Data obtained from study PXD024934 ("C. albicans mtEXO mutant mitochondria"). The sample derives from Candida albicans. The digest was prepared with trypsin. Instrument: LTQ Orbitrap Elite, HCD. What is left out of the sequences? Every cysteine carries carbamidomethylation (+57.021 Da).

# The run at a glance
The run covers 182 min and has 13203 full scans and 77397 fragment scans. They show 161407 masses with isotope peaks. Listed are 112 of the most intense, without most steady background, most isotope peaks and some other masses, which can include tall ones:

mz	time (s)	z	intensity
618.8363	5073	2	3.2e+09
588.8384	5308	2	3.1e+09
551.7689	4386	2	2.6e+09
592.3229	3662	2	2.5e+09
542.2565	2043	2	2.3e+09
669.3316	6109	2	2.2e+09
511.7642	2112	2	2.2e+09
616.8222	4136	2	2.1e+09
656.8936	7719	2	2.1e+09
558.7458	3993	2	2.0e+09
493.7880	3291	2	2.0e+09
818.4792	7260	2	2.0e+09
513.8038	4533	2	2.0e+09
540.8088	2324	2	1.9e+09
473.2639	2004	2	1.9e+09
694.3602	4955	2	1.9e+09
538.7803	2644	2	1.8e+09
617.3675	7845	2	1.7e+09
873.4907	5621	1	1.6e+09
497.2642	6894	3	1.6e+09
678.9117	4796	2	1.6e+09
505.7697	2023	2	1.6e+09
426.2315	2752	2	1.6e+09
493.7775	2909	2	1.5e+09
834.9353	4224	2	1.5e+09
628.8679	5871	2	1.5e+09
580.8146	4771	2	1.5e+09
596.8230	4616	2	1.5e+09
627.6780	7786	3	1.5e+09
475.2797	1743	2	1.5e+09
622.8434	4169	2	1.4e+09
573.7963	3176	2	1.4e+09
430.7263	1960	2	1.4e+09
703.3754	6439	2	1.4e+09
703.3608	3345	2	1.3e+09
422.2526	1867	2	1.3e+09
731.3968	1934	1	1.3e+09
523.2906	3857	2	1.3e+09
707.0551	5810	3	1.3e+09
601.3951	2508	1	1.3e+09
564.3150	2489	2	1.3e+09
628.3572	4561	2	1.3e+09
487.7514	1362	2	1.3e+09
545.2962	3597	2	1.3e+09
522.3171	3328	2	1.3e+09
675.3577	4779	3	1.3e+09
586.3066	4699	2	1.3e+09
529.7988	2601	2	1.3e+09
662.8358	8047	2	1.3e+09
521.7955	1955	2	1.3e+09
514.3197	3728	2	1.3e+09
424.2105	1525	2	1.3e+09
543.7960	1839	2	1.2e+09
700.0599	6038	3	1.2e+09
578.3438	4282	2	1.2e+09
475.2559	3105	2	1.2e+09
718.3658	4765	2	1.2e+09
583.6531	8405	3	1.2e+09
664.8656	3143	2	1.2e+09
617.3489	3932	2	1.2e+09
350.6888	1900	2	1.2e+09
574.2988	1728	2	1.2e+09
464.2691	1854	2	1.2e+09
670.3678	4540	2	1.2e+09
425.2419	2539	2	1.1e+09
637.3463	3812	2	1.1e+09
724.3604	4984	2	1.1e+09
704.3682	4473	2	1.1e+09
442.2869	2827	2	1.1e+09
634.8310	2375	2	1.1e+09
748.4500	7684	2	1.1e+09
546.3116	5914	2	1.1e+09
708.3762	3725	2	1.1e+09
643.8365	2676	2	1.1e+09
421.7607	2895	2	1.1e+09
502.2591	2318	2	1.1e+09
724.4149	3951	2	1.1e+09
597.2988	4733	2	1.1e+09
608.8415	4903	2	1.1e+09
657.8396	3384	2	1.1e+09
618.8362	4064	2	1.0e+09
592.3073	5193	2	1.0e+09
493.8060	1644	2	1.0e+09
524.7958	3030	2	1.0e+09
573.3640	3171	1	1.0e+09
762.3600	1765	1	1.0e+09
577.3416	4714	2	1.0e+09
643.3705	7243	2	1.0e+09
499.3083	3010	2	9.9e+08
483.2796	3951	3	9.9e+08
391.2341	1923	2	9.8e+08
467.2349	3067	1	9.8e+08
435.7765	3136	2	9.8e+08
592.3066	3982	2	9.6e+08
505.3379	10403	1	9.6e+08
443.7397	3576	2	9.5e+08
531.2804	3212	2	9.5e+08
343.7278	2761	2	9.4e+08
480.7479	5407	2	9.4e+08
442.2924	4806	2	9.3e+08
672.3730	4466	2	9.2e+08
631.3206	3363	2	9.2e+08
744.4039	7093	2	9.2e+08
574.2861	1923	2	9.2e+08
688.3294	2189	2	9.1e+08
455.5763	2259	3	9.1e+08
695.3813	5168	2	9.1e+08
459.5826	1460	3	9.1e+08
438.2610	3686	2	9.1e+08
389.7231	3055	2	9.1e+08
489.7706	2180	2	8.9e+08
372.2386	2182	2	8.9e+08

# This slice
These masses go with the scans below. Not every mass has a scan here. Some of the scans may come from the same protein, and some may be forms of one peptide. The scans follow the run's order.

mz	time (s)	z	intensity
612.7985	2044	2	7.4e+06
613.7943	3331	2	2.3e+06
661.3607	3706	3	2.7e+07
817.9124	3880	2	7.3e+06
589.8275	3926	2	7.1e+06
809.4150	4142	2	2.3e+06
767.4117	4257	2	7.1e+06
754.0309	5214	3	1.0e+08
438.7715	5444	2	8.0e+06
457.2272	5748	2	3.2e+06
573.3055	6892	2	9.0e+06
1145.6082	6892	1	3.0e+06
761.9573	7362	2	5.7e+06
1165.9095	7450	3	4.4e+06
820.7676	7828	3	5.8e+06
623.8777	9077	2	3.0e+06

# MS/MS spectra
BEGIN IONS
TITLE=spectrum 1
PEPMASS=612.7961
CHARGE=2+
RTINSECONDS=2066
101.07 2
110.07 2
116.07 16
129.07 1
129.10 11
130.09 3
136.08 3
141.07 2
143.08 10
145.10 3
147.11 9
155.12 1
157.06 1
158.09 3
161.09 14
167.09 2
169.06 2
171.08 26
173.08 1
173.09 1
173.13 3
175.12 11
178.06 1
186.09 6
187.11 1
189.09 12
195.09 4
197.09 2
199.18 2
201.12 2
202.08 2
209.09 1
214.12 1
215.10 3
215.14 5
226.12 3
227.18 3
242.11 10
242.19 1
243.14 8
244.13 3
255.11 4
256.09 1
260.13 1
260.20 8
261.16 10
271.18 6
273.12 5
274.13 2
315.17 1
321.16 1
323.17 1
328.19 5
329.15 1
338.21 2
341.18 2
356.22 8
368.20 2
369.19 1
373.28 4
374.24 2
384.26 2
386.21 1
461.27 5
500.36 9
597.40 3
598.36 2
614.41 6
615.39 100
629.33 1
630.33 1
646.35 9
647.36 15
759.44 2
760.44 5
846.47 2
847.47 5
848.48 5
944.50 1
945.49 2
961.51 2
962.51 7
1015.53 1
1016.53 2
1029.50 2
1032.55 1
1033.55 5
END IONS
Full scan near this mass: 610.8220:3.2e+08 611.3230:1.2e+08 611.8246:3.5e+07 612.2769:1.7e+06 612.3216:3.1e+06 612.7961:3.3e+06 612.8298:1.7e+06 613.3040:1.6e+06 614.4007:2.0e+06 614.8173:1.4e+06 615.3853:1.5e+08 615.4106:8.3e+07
Putative peptide: unknown

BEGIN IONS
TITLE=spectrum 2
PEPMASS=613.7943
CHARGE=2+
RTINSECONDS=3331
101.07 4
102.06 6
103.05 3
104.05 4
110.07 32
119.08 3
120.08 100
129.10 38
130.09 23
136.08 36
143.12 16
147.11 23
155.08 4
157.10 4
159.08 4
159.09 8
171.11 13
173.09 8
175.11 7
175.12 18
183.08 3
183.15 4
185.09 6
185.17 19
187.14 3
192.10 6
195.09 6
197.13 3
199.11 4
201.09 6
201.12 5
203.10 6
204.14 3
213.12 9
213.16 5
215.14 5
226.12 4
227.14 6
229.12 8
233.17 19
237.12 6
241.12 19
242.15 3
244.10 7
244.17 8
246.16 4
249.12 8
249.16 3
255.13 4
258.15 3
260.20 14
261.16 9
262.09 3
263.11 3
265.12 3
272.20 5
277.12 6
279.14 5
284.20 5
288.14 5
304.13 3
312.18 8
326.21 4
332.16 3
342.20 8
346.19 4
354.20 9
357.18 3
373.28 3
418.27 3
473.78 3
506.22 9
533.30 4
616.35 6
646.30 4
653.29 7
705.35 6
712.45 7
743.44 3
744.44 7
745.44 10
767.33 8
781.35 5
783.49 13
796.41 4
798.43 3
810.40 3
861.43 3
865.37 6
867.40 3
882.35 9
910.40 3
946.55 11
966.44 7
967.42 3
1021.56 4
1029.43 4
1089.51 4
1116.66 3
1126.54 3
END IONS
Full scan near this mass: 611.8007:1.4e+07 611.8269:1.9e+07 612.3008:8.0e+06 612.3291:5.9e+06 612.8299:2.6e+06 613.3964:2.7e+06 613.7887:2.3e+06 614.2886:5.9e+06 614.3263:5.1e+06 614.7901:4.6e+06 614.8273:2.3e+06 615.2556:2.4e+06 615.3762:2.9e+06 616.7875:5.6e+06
Putative peptide: FLTCGDDSAIK [0.99]
Matched peaks:
| m/z | ion |
|---|---|
| 120.08 | immonium F |
| 129.10 | y1-H2O |
| 130.09 | y1-NH3 |
| 147.11 | y1 |
| 233.17 | a2 |
| 258.15 | y5-H2O++ |
| 260.20 | y2 |
| 261.16 | b2 |
| 418.27 | y4 |
| 533.30 | y5 |
| 705.35 | y7 |
| 865.37 | y8 |
| 966.44 | y9 |

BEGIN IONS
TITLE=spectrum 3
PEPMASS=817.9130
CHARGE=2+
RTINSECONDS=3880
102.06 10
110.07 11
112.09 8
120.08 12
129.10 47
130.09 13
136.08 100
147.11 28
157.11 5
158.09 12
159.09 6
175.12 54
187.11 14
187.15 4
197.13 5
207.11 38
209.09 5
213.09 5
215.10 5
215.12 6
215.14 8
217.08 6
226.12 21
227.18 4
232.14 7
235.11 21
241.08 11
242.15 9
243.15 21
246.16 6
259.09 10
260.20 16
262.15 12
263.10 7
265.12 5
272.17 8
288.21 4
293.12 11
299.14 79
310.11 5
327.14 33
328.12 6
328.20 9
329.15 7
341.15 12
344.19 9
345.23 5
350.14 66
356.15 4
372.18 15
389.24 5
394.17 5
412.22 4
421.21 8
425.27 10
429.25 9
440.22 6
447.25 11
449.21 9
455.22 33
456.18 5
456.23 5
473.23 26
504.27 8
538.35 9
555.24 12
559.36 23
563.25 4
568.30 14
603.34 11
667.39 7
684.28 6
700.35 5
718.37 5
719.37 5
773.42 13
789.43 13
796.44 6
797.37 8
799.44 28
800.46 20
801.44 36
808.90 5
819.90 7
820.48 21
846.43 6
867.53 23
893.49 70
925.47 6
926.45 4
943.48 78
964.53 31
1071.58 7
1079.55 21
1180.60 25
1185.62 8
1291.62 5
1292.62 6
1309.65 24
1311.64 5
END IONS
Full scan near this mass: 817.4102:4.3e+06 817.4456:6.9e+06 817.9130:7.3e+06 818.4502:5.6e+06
Putative peptide: SFDVNKPGADVDELK as its M+1 isotope [0.99]
Matched peaks:
| m/z | ion |
|---|---|
| 102.06 | immonium E |
| 120.08 | immonium F |
| 129.10 | y1-H2O |
| 130.09 | y1-NH3 |
| 147.11 | y1 |
| 207.11 | a2 |
| 226.12 | internal-PGA |
| 235.11 | b2 |
| 260.20 | y2 |
| 329.15 | internal-DVN |
| 341.15 | internal-PGAD |
| 350.14 | b3 |
| 389.24 | y3 |
| 421.21 | a4 |
| 440.22 | internal-PGADV |
| 449.21 | b4 |
| 504.27 | y4 |
| 555.24 | internal-PGADVD |
| 563.25 | b5 |
| 603.34 | y5 |
| 700.35 | y13++ |
| 718.37 | y6 |
| 719.37 | y6 M+1 |
| 808.90 | parent-NH3++ |
| 846.43 | y8 |
| 925.47 | y9-H2O |
| 926.45 | y9-NH3 |
| 943.48 | y9 |
| 1071.58 | y10 |
| 1185.62 | y11 |

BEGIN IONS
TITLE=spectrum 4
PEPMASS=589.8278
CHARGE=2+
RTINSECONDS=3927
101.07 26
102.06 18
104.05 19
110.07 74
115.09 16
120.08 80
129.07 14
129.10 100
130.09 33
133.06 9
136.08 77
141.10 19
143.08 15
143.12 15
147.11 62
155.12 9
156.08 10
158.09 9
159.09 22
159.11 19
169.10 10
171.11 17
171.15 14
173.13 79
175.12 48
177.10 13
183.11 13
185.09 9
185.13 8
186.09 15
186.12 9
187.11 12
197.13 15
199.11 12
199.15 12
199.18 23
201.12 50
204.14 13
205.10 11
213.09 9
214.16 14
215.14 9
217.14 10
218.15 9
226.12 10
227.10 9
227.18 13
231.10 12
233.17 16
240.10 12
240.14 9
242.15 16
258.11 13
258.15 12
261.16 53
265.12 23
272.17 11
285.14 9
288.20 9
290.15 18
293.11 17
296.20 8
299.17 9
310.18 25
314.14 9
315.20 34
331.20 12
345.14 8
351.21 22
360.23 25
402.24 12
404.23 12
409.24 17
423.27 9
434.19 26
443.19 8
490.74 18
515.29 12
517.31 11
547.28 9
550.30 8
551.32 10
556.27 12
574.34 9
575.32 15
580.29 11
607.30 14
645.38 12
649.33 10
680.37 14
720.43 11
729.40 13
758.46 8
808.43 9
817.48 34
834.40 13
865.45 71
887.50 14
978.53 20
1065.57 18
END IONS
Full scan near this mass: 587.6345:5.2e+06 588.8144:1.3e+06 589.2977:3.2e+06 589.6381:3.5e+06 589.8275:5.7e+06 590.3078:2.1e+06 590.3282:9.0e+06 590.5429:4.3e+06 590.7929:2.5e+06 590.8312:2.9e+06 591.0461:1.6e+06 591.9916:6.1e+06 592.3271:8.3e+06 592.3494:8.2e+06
Putative peptide: LSIGQEQIYK [0.99]
Matched peaks:
| m/z | ion |
|---|---|
| 101.07 | immonium Q |
| 102.06 | immonium E |
| 129.10 | y1-H2O |
| 130.09 | y1-NH3 |
| 136.08 | immonium Y |
| 147.11 | y1 |
| 173.13 | a2 |
| 183.11 | b2-H2O |
| 201.12 | b2 |
| 240.14 | internal-SIG-H2O |
| 258.15 | internal-SIG |
| 296.20 | b3-H2O |
| 299.17 | internal-IGQ |
| 310.18 | y2 |
| 423.27 | y3 |
| 443.19 | internal-GQEQ |
| 551.32 | y4 |
| 680.37 | y5 |
| 808.43 | y6 |
| 865.45 | y7 |
| 978.53 | y8 |
| 1065.57 | y9 |

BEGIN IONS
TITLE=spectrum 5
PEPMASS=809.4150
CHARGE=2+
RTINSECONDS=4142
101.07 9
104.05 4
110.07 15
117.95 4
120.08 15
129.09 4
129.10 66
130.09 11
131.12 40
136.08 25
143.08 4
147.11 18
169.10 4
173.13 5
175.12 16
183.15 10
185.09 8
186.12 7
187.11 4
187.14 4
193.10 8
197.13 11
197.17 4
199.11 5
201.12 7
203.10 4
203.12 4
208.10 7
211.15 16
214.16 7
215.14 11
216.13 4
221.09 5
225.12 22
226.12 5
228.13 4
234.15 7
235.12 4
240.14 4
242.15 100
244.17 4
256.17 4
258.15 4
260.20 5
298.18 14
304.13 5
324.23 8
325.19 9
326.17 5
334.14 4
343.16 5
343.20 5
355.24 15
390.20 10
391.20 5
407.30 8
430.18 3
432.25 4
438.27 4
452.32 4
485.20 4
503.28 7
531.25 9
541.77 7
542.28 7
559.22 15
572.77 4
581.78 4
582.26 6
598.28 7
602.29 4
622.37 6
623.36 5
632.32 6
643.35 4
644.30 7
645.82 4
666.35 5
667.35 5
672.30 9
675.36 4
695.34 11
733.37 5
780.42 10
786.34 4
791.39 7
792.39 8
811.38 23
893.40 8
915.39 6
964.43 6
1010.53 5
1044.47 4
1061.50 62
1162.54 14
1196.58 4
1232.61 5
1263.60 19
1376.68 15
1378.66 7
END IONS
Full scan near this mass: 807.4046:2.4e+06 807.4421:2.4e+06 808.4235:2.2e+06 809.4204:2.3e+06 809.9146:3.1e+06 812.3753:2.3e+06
Putative peptide: LQLTTPACTEINEK [0.99]
Matched peaks:
| m/z | ion |
|---|---|
| 101.07 | immonium Q |
| 129.10 | y1-H2O |
| 130.09 | y1-NH3 |
| 147.11 | y1 |
| 214.16 | a2 |
| 225.12 | b2-NH3 |
| 242.15 | b2 |
| 258.15 | y2-H2O |
| 325.19 | internal-QLT-H2O |
| 343.20 | internal-QLT |
| 355.24 | b3 |
| 390.20 | y3 |
| 430.18 | internal-TPAC |
| 438.27 | b4-H2O |
| 503.28 | y4 |
| 531.25 | y9++ |
| 559.22 | internal-PACTE |
| 572.77 | y10-H2O++ |
| 581.78 | y10++ |
| 632.32 | y5 |
| 672.30 | internal-PACTEI |
| 733.37 | y6 |
| 893.40 | y7 |
| 1044.47 | y9-NH3 |
| 1061.50 | y9 |
| 1162.54 | y10 |
| 1263.60 | y11 |
| 1376.68 | y12 |

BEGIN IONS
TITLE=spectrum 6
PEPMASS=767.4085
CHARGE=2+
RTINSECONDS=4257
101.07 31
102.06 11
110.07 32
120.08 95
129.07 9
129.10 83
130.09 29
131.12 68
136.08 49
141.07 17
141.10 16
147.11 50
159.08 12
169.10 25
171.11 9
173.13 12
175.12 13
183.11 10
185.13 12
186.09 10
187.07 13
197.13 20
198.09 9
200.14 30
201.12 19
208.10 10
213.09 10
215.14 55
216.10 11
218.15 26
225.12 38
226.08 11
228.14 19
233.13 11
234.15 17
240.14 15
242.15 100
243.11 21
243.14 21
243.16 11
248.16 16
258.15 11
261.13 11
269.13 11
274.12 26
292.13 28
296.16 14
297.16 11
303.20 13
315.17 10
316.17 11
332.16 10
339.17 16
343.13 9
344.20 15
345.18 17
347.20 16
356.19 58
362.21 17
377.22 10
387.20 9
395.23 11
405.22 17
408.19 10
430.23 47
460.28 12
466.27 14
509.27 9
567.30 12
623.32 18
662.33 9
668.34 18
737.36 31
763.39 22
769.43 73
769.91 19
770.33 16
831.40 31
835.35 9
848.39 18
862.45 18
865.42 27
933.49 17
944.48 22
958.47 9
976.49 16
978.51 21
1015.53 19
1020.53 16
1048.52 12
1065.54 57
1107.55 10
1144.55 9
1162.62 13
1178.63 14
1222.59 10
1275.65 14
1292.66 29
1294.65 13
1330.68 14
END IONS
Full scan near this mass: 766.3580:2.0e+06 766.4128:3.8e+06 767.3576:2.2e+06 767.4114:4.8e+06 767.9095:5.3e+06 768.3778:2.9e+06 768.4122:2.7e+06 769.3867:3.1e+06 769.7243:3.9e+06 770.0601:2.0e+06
Putative peptide: LQNLSLQNNNFTK [0.99]
Matched peaks:
| m/z | ion |
|---|---|
| 101.07 | immonium Q |
| 120.08 | immonium F |
| 129.10 | y1-H2O |
| 130.09 | y1-NH3 |
| 147.11 | y1 |
| 225.12 | b2-NH3 |
| 242.15 | b2 |
| 248.16 | y2 |
| 297.16 | internal-NLS-H2O |
| 315.17 | internal-NLS |
| 339.17 | b3-NH3 |
| 356.19 | b3 |
| 377.22 | y3-H2O |
| 395.23 | y3 |
| 509.27 | y4 |
| 623.32 | y5 |
| 737.36 | y6 |
| 848.39 | y7-NH3 |
| 865.42 | y7 |
| 978.51 | y8 |
| 1048.52 | y9-NH3 |
| 1065.54 | y9 |
| 1178.63 | y10 |
| 1275.65 | y11-NH3 |
| 1292.66 | y11 |

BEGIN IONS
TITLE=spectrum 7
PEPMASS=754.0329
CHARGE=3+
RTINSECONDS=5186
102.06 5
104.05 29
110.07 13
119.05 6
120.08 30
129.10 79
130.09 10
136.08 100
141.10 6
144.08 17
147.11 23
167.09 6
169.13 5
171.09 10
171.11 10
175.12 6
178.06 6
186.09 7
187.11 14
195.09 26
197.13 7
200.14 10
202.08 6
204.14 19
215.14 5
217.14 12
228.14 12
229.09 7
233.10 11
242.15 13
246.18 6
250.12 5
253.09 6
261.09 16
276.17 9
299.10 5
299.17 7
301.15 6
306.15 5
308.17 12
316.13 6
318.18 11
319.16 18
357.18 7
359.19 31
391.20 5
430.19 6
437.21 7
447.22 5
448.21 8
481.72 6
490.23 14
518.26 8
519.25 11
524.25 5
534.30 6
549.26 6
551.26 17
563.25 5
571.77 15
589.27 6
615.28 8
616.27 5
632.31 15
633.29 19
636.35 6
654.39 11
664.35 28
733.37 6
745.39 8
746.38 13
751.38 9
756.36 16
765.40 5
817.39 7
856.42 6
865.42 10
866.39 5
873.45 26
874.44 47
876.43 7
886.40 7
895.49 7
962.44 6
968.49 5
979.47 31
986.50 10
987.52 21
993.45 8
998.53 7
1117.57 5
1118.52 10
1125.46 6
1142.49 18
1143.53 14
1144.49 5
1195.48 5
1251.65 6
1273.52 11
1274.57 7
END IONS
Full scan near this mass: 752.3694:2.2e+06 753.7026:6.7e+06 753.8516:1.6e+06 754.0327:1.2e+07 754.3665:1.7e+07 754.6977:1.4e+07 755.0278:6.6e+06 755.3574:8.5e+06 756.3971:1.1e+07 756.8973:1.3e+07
Putative peptide: not identified
Several fragments fit a peptide of similar m/z: GHLENISNNYMIGAINAENGK, 3+, precursor 753.70. Ions: y1 147.11, b2 195.09, y2 204.14, b3 308.17, y3 318.18, y4 447.22, b5 551.26, b6 664.35, b7 751.38, b8 865.42, y9 873.45, b9 979.47, y11 1117.57

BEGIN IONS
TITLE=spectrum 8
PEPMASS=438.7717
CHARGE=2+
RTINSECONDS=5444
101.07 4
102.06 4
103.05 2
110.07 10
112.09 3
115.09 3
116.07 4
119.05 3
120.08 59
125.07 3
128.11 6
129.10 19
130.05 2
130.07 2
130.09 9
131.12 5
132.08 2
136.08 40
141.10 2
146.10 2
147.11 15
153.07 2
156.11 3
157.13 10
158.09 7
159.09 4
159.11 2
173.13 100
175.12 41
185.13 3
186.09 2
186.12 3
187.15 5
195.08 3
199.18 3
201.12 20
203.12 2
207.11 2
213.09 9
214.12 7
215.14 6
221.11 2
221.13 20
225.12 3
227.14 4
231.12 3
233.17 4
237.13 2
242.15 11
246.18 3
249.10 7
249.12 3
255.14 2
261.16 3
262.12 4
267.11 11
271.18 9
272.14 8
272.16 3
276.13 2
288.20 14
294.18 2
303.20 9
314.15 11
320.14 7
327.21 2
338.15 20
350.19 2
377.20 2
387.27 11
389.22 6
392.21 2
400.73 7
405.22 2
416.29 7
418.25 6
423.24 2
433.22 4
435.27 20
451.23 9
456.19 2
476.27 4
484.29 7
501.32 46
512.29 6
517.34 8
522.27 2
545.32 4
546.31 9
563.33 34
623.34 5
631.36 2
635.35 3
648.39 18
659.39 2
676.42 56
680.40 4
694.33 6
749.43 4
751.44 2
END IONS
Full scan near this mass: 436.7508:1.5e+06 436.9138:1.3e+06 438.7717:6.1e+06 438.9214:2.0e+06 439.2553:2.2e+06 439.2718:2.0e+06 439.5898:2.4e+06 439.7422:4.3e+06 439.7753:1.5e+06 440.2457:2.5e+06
Putative peptide: SIIQFIR [0.98]
Matched peaks:
| m/z | ion |
|---|---|
| 101.07 | immonium Q |
| 112.09 | immonium R-NH3 |
| 120.08 | immonium F |
| 158.09 | y1-NH3 |
| 173.13 | a2 |
| 175.12 | y1 |
| 201.12 | b2 |
| 233.17 | internal-FI-CO |
| 242.15 | internal-IQ |
| 261.16 | internal-FI |
| 271.18 | y2-NH3 |
| 276.13 | internal-QF |
| 288.20 | y2 |
| 389.22 | internal-IQF |
| 418.25 | y3-NH3 |
| 435.27 | y3 |
| 545.32 | y4-H2O |
| 546.31 | y4-NH3 |
| 563.33 | y4 |
| 659.39 | y5-NH3 |
| 676.42 | y5 |

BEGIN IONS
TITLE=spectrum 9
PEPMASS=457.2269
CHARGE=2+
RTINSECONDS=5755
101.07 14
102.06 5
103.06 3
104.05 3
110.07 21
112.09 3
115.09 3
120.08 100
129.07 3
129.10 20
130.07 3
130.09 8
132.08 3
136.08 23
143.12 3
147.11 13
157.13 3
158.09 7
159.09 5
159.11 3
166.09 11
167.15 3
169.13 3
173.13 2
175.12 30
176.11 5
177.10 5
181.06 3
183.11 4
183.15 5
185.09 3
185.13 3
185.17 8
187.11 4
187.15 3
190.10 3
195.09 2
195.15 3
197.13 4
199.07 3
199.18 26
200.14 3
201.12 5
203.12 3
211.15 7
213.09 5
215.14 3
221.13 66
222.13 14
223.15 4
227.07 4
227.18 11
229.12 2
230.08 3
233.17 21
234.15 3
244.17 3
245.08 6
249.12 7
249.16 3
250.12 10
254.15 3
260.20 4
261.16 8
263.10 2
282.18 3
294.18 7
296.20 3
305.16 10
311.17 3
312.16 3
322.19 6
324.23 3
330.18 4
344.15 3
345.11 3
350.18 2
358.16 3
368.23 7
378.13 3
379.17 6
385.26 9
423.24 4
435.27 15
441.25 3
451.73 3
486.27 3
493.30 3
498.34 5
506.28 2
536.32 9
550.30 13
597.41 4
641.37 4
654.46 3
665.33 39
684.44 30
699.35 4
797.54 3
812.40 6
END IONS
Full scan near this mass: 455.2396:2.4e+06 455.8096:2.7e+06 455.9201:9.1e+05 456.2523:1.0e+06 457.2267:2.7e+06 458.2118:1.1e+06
Putative peptide: TFDDLFR [0.99]
Matched peaks:
| m/z | ion |
|---|---|
| 112.09 | immonium R-NH3 |
| 120.08 | immonium F |
| 158.09 | y1-NH3 |
| 175.12 | y1 |
| 221.13 | a2 |
| 249.12 | b2 |
| 305.16 | y2-NH3 |
| 322.19 | y2 |
| 344.15 | internal-DDL |
| 378.13 | internal-FDD |
| 435.27 | y3 |
| 550.30 | y4 |
| 665.33 | y5 |
| 812.40 | y6 |

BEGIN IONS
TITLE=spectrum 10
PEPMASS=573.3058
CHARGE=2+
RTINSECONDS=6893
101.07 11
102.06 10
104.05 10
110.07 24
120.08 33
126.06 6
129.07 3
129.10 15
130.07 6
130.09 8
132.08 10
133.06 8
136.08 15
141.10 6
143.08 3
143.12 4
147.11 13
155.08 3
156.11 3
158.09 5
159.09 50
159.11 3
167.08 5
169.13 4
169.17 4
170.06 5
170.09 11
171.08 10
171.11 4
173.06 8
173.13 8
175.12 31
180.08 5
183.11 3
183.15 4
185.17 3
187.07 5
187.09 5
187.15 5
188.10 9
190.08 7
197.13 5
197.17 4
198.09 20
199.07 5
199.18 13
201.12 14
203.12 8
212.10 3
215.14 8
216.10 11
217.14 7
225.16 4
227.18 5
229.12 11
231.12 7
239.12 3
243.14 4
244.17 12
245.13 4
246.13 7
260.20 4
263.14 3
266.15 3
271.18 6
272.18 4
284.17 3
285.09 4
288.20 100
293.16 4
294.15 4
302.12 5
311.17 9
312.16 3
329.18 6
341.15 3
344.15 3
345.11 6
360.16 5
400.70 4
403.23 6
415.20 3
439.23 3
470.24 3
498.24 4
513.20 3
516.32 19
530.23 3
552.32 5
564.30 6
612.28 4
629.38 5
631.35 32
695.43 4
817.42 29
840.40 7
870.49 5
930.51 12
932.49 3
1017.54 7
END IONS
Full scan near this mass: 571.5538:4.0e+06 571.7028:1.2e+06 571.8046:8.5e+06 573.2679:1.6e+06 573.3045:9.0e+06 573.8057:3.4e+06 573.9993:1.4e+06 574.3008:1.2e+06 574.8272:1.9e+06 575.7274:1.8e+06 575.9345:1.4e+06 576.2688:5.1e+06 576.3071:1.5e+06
Putative peptide: QSLWDLDIR [0.99]
Matched peaks:
| m/z | ion |
|---|---|
| 101.07 | a1 |
| 158.09 | y1-NH3 |
| 159.09 | immonium W |
| 173.13 | internal-SL-CO |
| 175.12 | y1 |
| 183.11 | internal-SL-H2O |
| 188.10 | a2 |
| 198.09 | b2-H2O |
| 199.07 | b2-NH3 |
| 201.12 | internal-SL |
| 216.10 | b2 |
| 229.12 | internal-DL |
| 271.18 | y2-NH3 |
| 288.20 | y2 |
| 302.12 | internal-WD |
| 311.17 | b3-H2O |
| 312.16 | b3-NH3 |
| 329.18 | b3 |
| 344.15 | internal-DLD |
| 400.70 | y6-NH3++ |
| 403.23 | y3 |
| 415.20 | internal-LWD |
| 498.24 | b4-NH3 |
| 516.32 | y4 |
| 530.23 | internal-WDLD |
| 564.30 | parent-H2O++ |
| 612.28 | b5-H2O |
| 631.35 | y5 |
| 817.42 | y6 |
| 840.40 | b7-H2O |
| 930.51 | y7 |
| 1017.54 | y8 |

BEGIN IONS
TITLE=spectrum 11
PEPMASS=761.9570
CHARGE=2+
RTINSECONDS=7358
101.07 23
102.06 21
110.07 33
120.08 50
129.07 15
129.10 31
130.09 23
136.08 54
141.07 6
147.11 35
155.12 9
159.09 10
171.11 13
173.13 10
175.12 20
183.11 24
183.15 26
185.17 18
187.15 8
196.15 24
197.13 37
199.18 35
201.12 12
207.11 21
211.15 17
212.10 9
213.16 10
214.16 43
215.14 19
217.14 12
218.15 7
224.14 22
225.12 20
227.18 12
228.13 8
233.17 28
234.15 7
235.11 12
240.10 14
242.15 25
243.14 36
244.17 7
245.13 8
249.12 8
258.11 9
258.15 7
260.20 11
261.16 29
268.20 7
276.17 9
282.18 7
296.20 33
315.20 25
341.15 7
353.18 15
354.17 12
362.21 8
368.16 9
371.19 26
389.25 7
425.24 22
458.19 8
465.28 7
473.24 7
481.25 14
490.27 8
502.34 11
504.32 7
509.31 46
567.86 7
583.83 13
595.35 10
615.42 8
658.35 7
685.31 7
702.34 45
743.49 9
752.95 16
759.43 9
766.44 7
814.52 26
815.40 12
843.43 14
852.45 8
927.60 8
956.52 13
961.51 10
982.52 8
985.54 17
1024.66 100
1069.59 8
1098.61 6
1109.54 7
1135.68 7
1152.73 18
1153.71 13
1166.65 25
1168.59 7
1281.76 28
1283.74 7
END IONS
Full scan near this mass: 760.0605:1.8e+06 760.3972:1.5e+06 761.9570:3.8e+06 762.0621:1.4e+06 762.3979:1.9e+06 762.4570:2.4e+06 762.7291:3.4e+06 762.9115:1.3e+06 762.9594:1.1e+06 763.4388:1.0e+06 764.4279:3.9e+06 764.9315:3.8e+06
Putative peptide: QLEQPIAQILLTR [0.99]
Matched peaks:
| m/z | ion |
|---|---|
| 101.07 | a1 |
| 102.06 | immonium E |
| 175.12 | y1 |
| 214.16 | a2 |
| 224.14 | b2-H2O |
| 225.12 | b2-NH3 |
| 242.15 | b2 |
| 276.17 | y2 |
| 282.18 | internal-PIA |
| 353.18 | b3-H2O |
| 354.17 | b3-NH3 |
| 371.19 | b3 |
| 389.25 | y3 |
| 481.25 | b4-H2O |
| 502.34 | y4 |
| 504.32 | y9-NH3++ |
| 567.86 | y10-H2O++ |
| 615.42 | y5 |
| 743.49 | y6 |
| 752.95 | parent-H2O++ |
| 814.52 | y7 |
| 927.60 | y8 |
| 1024.66 | y9 |
| 1135.68 | y10-NH3 |
| 1152.73 | y10 |
| 1281.76 | y11 |

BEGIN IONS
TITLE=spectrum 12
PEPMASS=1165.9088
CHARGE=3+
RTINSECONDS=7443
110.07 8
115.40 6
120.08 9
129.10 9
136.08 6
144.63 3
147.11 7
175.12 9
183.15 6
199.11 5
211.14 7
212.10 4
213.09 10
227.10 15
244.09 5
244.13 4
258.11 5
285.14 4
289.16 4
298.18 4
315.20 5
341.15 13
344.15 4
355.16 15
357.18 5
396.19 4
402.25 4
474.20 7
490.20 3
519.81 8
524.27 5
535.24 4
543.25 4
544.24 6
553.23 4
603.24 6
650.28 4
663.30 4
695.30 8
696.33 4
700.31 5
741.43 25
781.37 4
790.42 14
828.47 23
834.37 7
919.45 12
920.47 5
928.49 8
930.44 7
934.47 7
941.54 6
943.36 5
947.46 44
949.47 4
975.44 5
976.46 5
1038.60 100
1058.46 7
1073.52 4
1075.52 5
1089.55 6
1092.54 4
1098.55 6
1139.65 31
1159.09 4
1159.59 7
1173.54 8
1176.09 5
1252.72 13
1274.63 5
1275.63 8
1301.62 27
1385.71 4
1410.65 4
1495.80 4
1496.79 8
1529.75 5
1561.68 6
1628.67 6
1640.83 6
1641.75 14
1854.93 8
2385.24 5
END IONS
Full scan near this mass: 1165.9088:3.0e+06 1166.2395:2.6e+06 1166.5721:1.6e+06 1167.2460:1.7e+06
Putative peptide: KEFEEGGGLPEQPENPDFNELTPLSPEIINR [0.99]
Matched peaks:
| m/z | ion |
|---|---|
| 120.08 | immonium F |
| 175.12 | y1 |
| 183.15 | internal-LP-CO |
| 199.11 | internal-TP |
| 211.14 | internal-LP |
| 212.10 | internal-NP |
| 213.09 | internal-PD |
| 227.10 | internal-PE |
| 244.09 | internal-EN |
| 258.11 | internal-EQ |
| 289.16 | y2 |
| 298.18 | internal-PLS |
| 341.15 | internal-PEN |
| 355.16 | internal-PEQ |
| 402.25 | y3 |
| 474.20 | internal-NPDF |
| 519.81 | y9++ |
| 524.27 | internal-PLSPE |
| 553.23 | internal-PENPD |
| 603.24 | internal-PDFNE |
| 663.30 | b5 |
| 695.30 | internal-PEQPEN |
| 741.43 | y6 |
| 828.47 | y7 |
| 834.37 | b8 |
| 930.44 | b9-NH3 |
| 941.54 | y8 |
| 947.46 | b9 |
| 1038.60 | y9 |
| 1089.55 | y19-NH3++ |
| 1139.65 | y10 |
| 1173.54 | b11 |
| 1252.72 | y11 |
| 1301.62 | b12 |
| 1495.80 | y13 |
| 1641.75 | b15 |
| 1854.93 | y16 |

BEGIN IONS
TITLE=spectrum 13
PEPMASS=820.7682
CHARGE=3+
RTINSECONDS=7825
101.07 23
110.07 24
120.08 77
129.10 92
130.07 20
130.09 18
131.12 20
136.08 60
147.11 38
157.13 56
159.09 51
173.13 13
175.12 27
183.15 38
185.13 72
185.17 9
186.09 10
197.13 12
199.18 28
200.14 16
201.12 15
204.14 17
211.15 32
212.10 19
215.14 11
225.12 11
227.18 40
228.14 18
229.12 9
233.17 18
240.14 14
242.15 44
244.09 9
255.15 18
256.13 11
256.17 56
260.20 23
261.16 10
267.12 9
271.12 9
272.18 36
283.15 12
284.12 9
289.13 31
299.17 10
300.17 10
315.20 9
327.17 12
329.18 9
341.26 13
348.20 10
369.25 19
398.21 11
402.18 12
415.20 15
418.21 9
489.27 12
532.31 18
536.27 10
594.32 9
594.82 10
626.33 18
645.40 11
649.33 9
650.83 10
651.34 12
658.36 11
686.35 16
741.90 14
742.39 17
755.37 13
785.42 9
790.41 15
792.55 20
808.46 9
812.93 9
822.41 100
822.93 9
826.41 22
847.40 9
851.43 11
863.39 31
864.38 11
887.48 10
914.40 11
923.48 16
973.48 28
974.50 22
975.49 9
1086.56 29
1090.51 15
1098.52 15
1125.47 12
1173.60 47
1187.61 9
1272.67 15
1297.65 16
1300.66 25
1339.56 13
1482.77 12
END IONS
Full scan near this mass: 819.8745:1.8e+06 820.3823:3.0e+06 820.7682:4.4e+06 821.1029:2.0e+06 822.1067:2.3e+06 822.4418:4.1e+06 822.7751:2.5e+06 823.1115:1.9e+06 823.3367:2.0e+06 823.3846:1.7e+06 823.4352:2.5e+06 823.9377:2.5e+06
Putative peptide: IQCKPIFSNVVSLFAEHNDLK as its M+1 isotope [0.99]
Matched peaks:
| m/z | ion |
|---|---|
| 101.07 | immonium Q |
| 110.07 | immonium H |
| 120.08 | immonium F |
| 129.10 | y1-H2O |
| 130.09 | y1-NH3 |
| 147.11 | y1 |
| 225.12 | b2-NH3 |
| 242.15 | b2 |
| 260.20 | y2 |
| 348.20 | internal-IFS |
| 402.18 | b3 |
| 489.27 | y4 |
| 536.27 | b9-NH3++ |
| 594.32 | b10++ |
| 594.82 | b10++ M+1 |
| 626.33 | y5 |
| 658.36 | internal-PIFSNV |
| 755.37 | y6 |
| 826.41 | y7 |
| 851.43 | y15-H2O++ |
| 887.48 | b7 |
| 973.48 | y8 |
| 1086.56 | y9 |
| 1173.60 | y10 |
| 1187.61 | b10 |
| 1272.67 | y11 |

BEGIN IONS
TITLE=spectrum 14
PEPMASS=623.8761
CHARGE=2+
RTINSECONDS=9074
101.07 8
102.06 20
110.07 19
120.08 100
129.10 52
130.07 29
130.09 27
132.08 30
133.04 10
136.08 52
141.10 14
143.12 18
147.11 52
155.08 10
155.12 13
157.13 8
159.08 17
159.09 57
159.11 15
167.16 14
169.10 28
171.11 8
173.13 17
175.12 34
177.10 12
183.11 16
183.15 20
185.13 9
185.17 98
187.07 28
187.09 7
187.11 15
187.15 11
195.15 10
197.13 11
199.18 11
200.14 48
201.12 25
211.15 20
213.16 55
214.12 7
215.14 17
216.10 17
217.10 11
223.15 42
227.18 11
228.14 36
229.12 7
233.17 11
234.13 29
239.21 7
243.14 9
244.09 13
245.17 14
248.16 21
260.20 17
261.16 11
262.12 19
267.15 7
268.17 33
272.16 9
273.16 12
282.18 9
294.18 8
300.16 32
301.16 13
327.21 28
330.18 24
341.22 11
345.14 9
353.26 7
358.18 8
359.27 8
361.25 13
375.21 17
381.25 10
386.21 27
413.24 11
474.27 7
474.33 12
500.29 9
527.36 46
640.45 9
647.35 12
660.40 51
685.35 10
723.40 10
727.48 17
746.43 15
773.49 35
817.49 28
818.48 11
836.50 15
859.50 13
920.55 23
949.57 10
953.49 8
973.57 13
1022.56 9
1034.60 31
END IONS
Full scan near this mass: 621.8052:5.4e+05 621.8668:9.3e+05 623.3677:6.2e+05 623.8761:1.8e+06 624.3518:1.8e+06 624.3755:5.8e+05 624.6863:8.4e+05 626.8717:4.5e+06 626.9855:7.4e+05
Putative peptide: VLNFIGELLTK [0.99]
Matched peaks:
| m/z | ion |
|---|---|
| 102.06 | immonium E |
| 120.08 | immonium F |
| 129.10 | y1-H2O |
| 130.09 | y1-NH3 |
| 147.11 | y1 |
| 185.17 | a2 |
| 195.15 | b2-H2O |
| 213.16 | b2 |
| 248.16 | y2 |
| 300.16 | internal-IGE |
| 327.21 | b3 |
| 361.25 | y3 |
| 375.21 | internal-LNF |
| 413.24 | internal-IGEL |
| 474.27 | b4 |
| 474.33 | y4 |
| 660.40 | y6 |
| 773.49 | y7 |
| 920.55 | y8 |
| 1034.60 | y9 |
Likely interfering peptide: NLLTNEVSSWSIPAVIK, 3+, precursor 624.35. Ions: b2 228.14, y2 260.20, b3 341.22, y3 359.27, y5 527.36, y6 640.45

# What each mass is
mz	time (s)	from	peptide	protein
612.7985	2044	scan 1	unlabelled	-
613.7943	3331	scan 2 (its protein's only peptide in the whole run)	FLTCGDDSAIK	PFS2 (rests on one peptide)
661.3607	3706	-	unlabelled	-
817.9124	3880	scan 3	SFDVNKPGADVDELK as its M+1 isotope	GCD11
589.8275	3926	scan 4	LSIGQEQIYK	MEX67
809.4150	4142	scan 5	LQLTTPACTEINEK	GCD11
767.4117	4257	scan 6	LQNLSLQNNNFTK	MEX67
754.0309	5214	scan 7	unlabelled	-
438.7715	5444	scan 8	SIIQFIR	GCD11
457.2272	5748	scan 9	TFDDLFR	PRO1
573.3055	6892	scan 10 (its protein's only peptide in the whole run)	QSLWDLDIR	Altered inheritance rate of mitochondria protein 29 (A0A1D8PHE6) (rests on one peptide)
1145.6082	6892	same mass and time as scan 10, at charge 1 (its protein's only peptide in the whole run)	QSLWDLDIR	Altered inheritance rate of mitochondria protein 29 (A0A1D8PHE6) (rests on one peptide)
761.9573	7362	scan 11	QLEQPIAQILLTR	PRO1
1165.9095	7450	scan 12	KEFEEGGGLPEQPENPDFNELTPLSPEIINR	GCD11
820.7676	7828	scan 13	IQCKPIFSNVVSLFAEHNDLK as its M+1 isotope	GCD11
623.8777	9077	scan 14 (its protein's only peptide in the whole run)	VLNFIGELLTK	PWP2 (rests on one peptide)

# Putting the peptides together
- Scans 3, 5, 8, 12 and 13: 5 peptides of Eukaryotic translation initiation factor 2 subunit gamma (GCD11, Q5AGF6). These scans cover residues 73-103, 271-277, 326-340, 374-394 and 492-505 of its 534 residues.
- Scans 4 and 6: 2 peptides of mRNA export factor MEX67 (MEX67, P84149). These scans cover residues 212-224 and 386-395 of its 617 residues.
- Scans 9 and 11: 2 peptides of Glutamate 5-kinase (PRO1, A0A1D8PU95). These scans cover residues 87-106 of its 423 residues.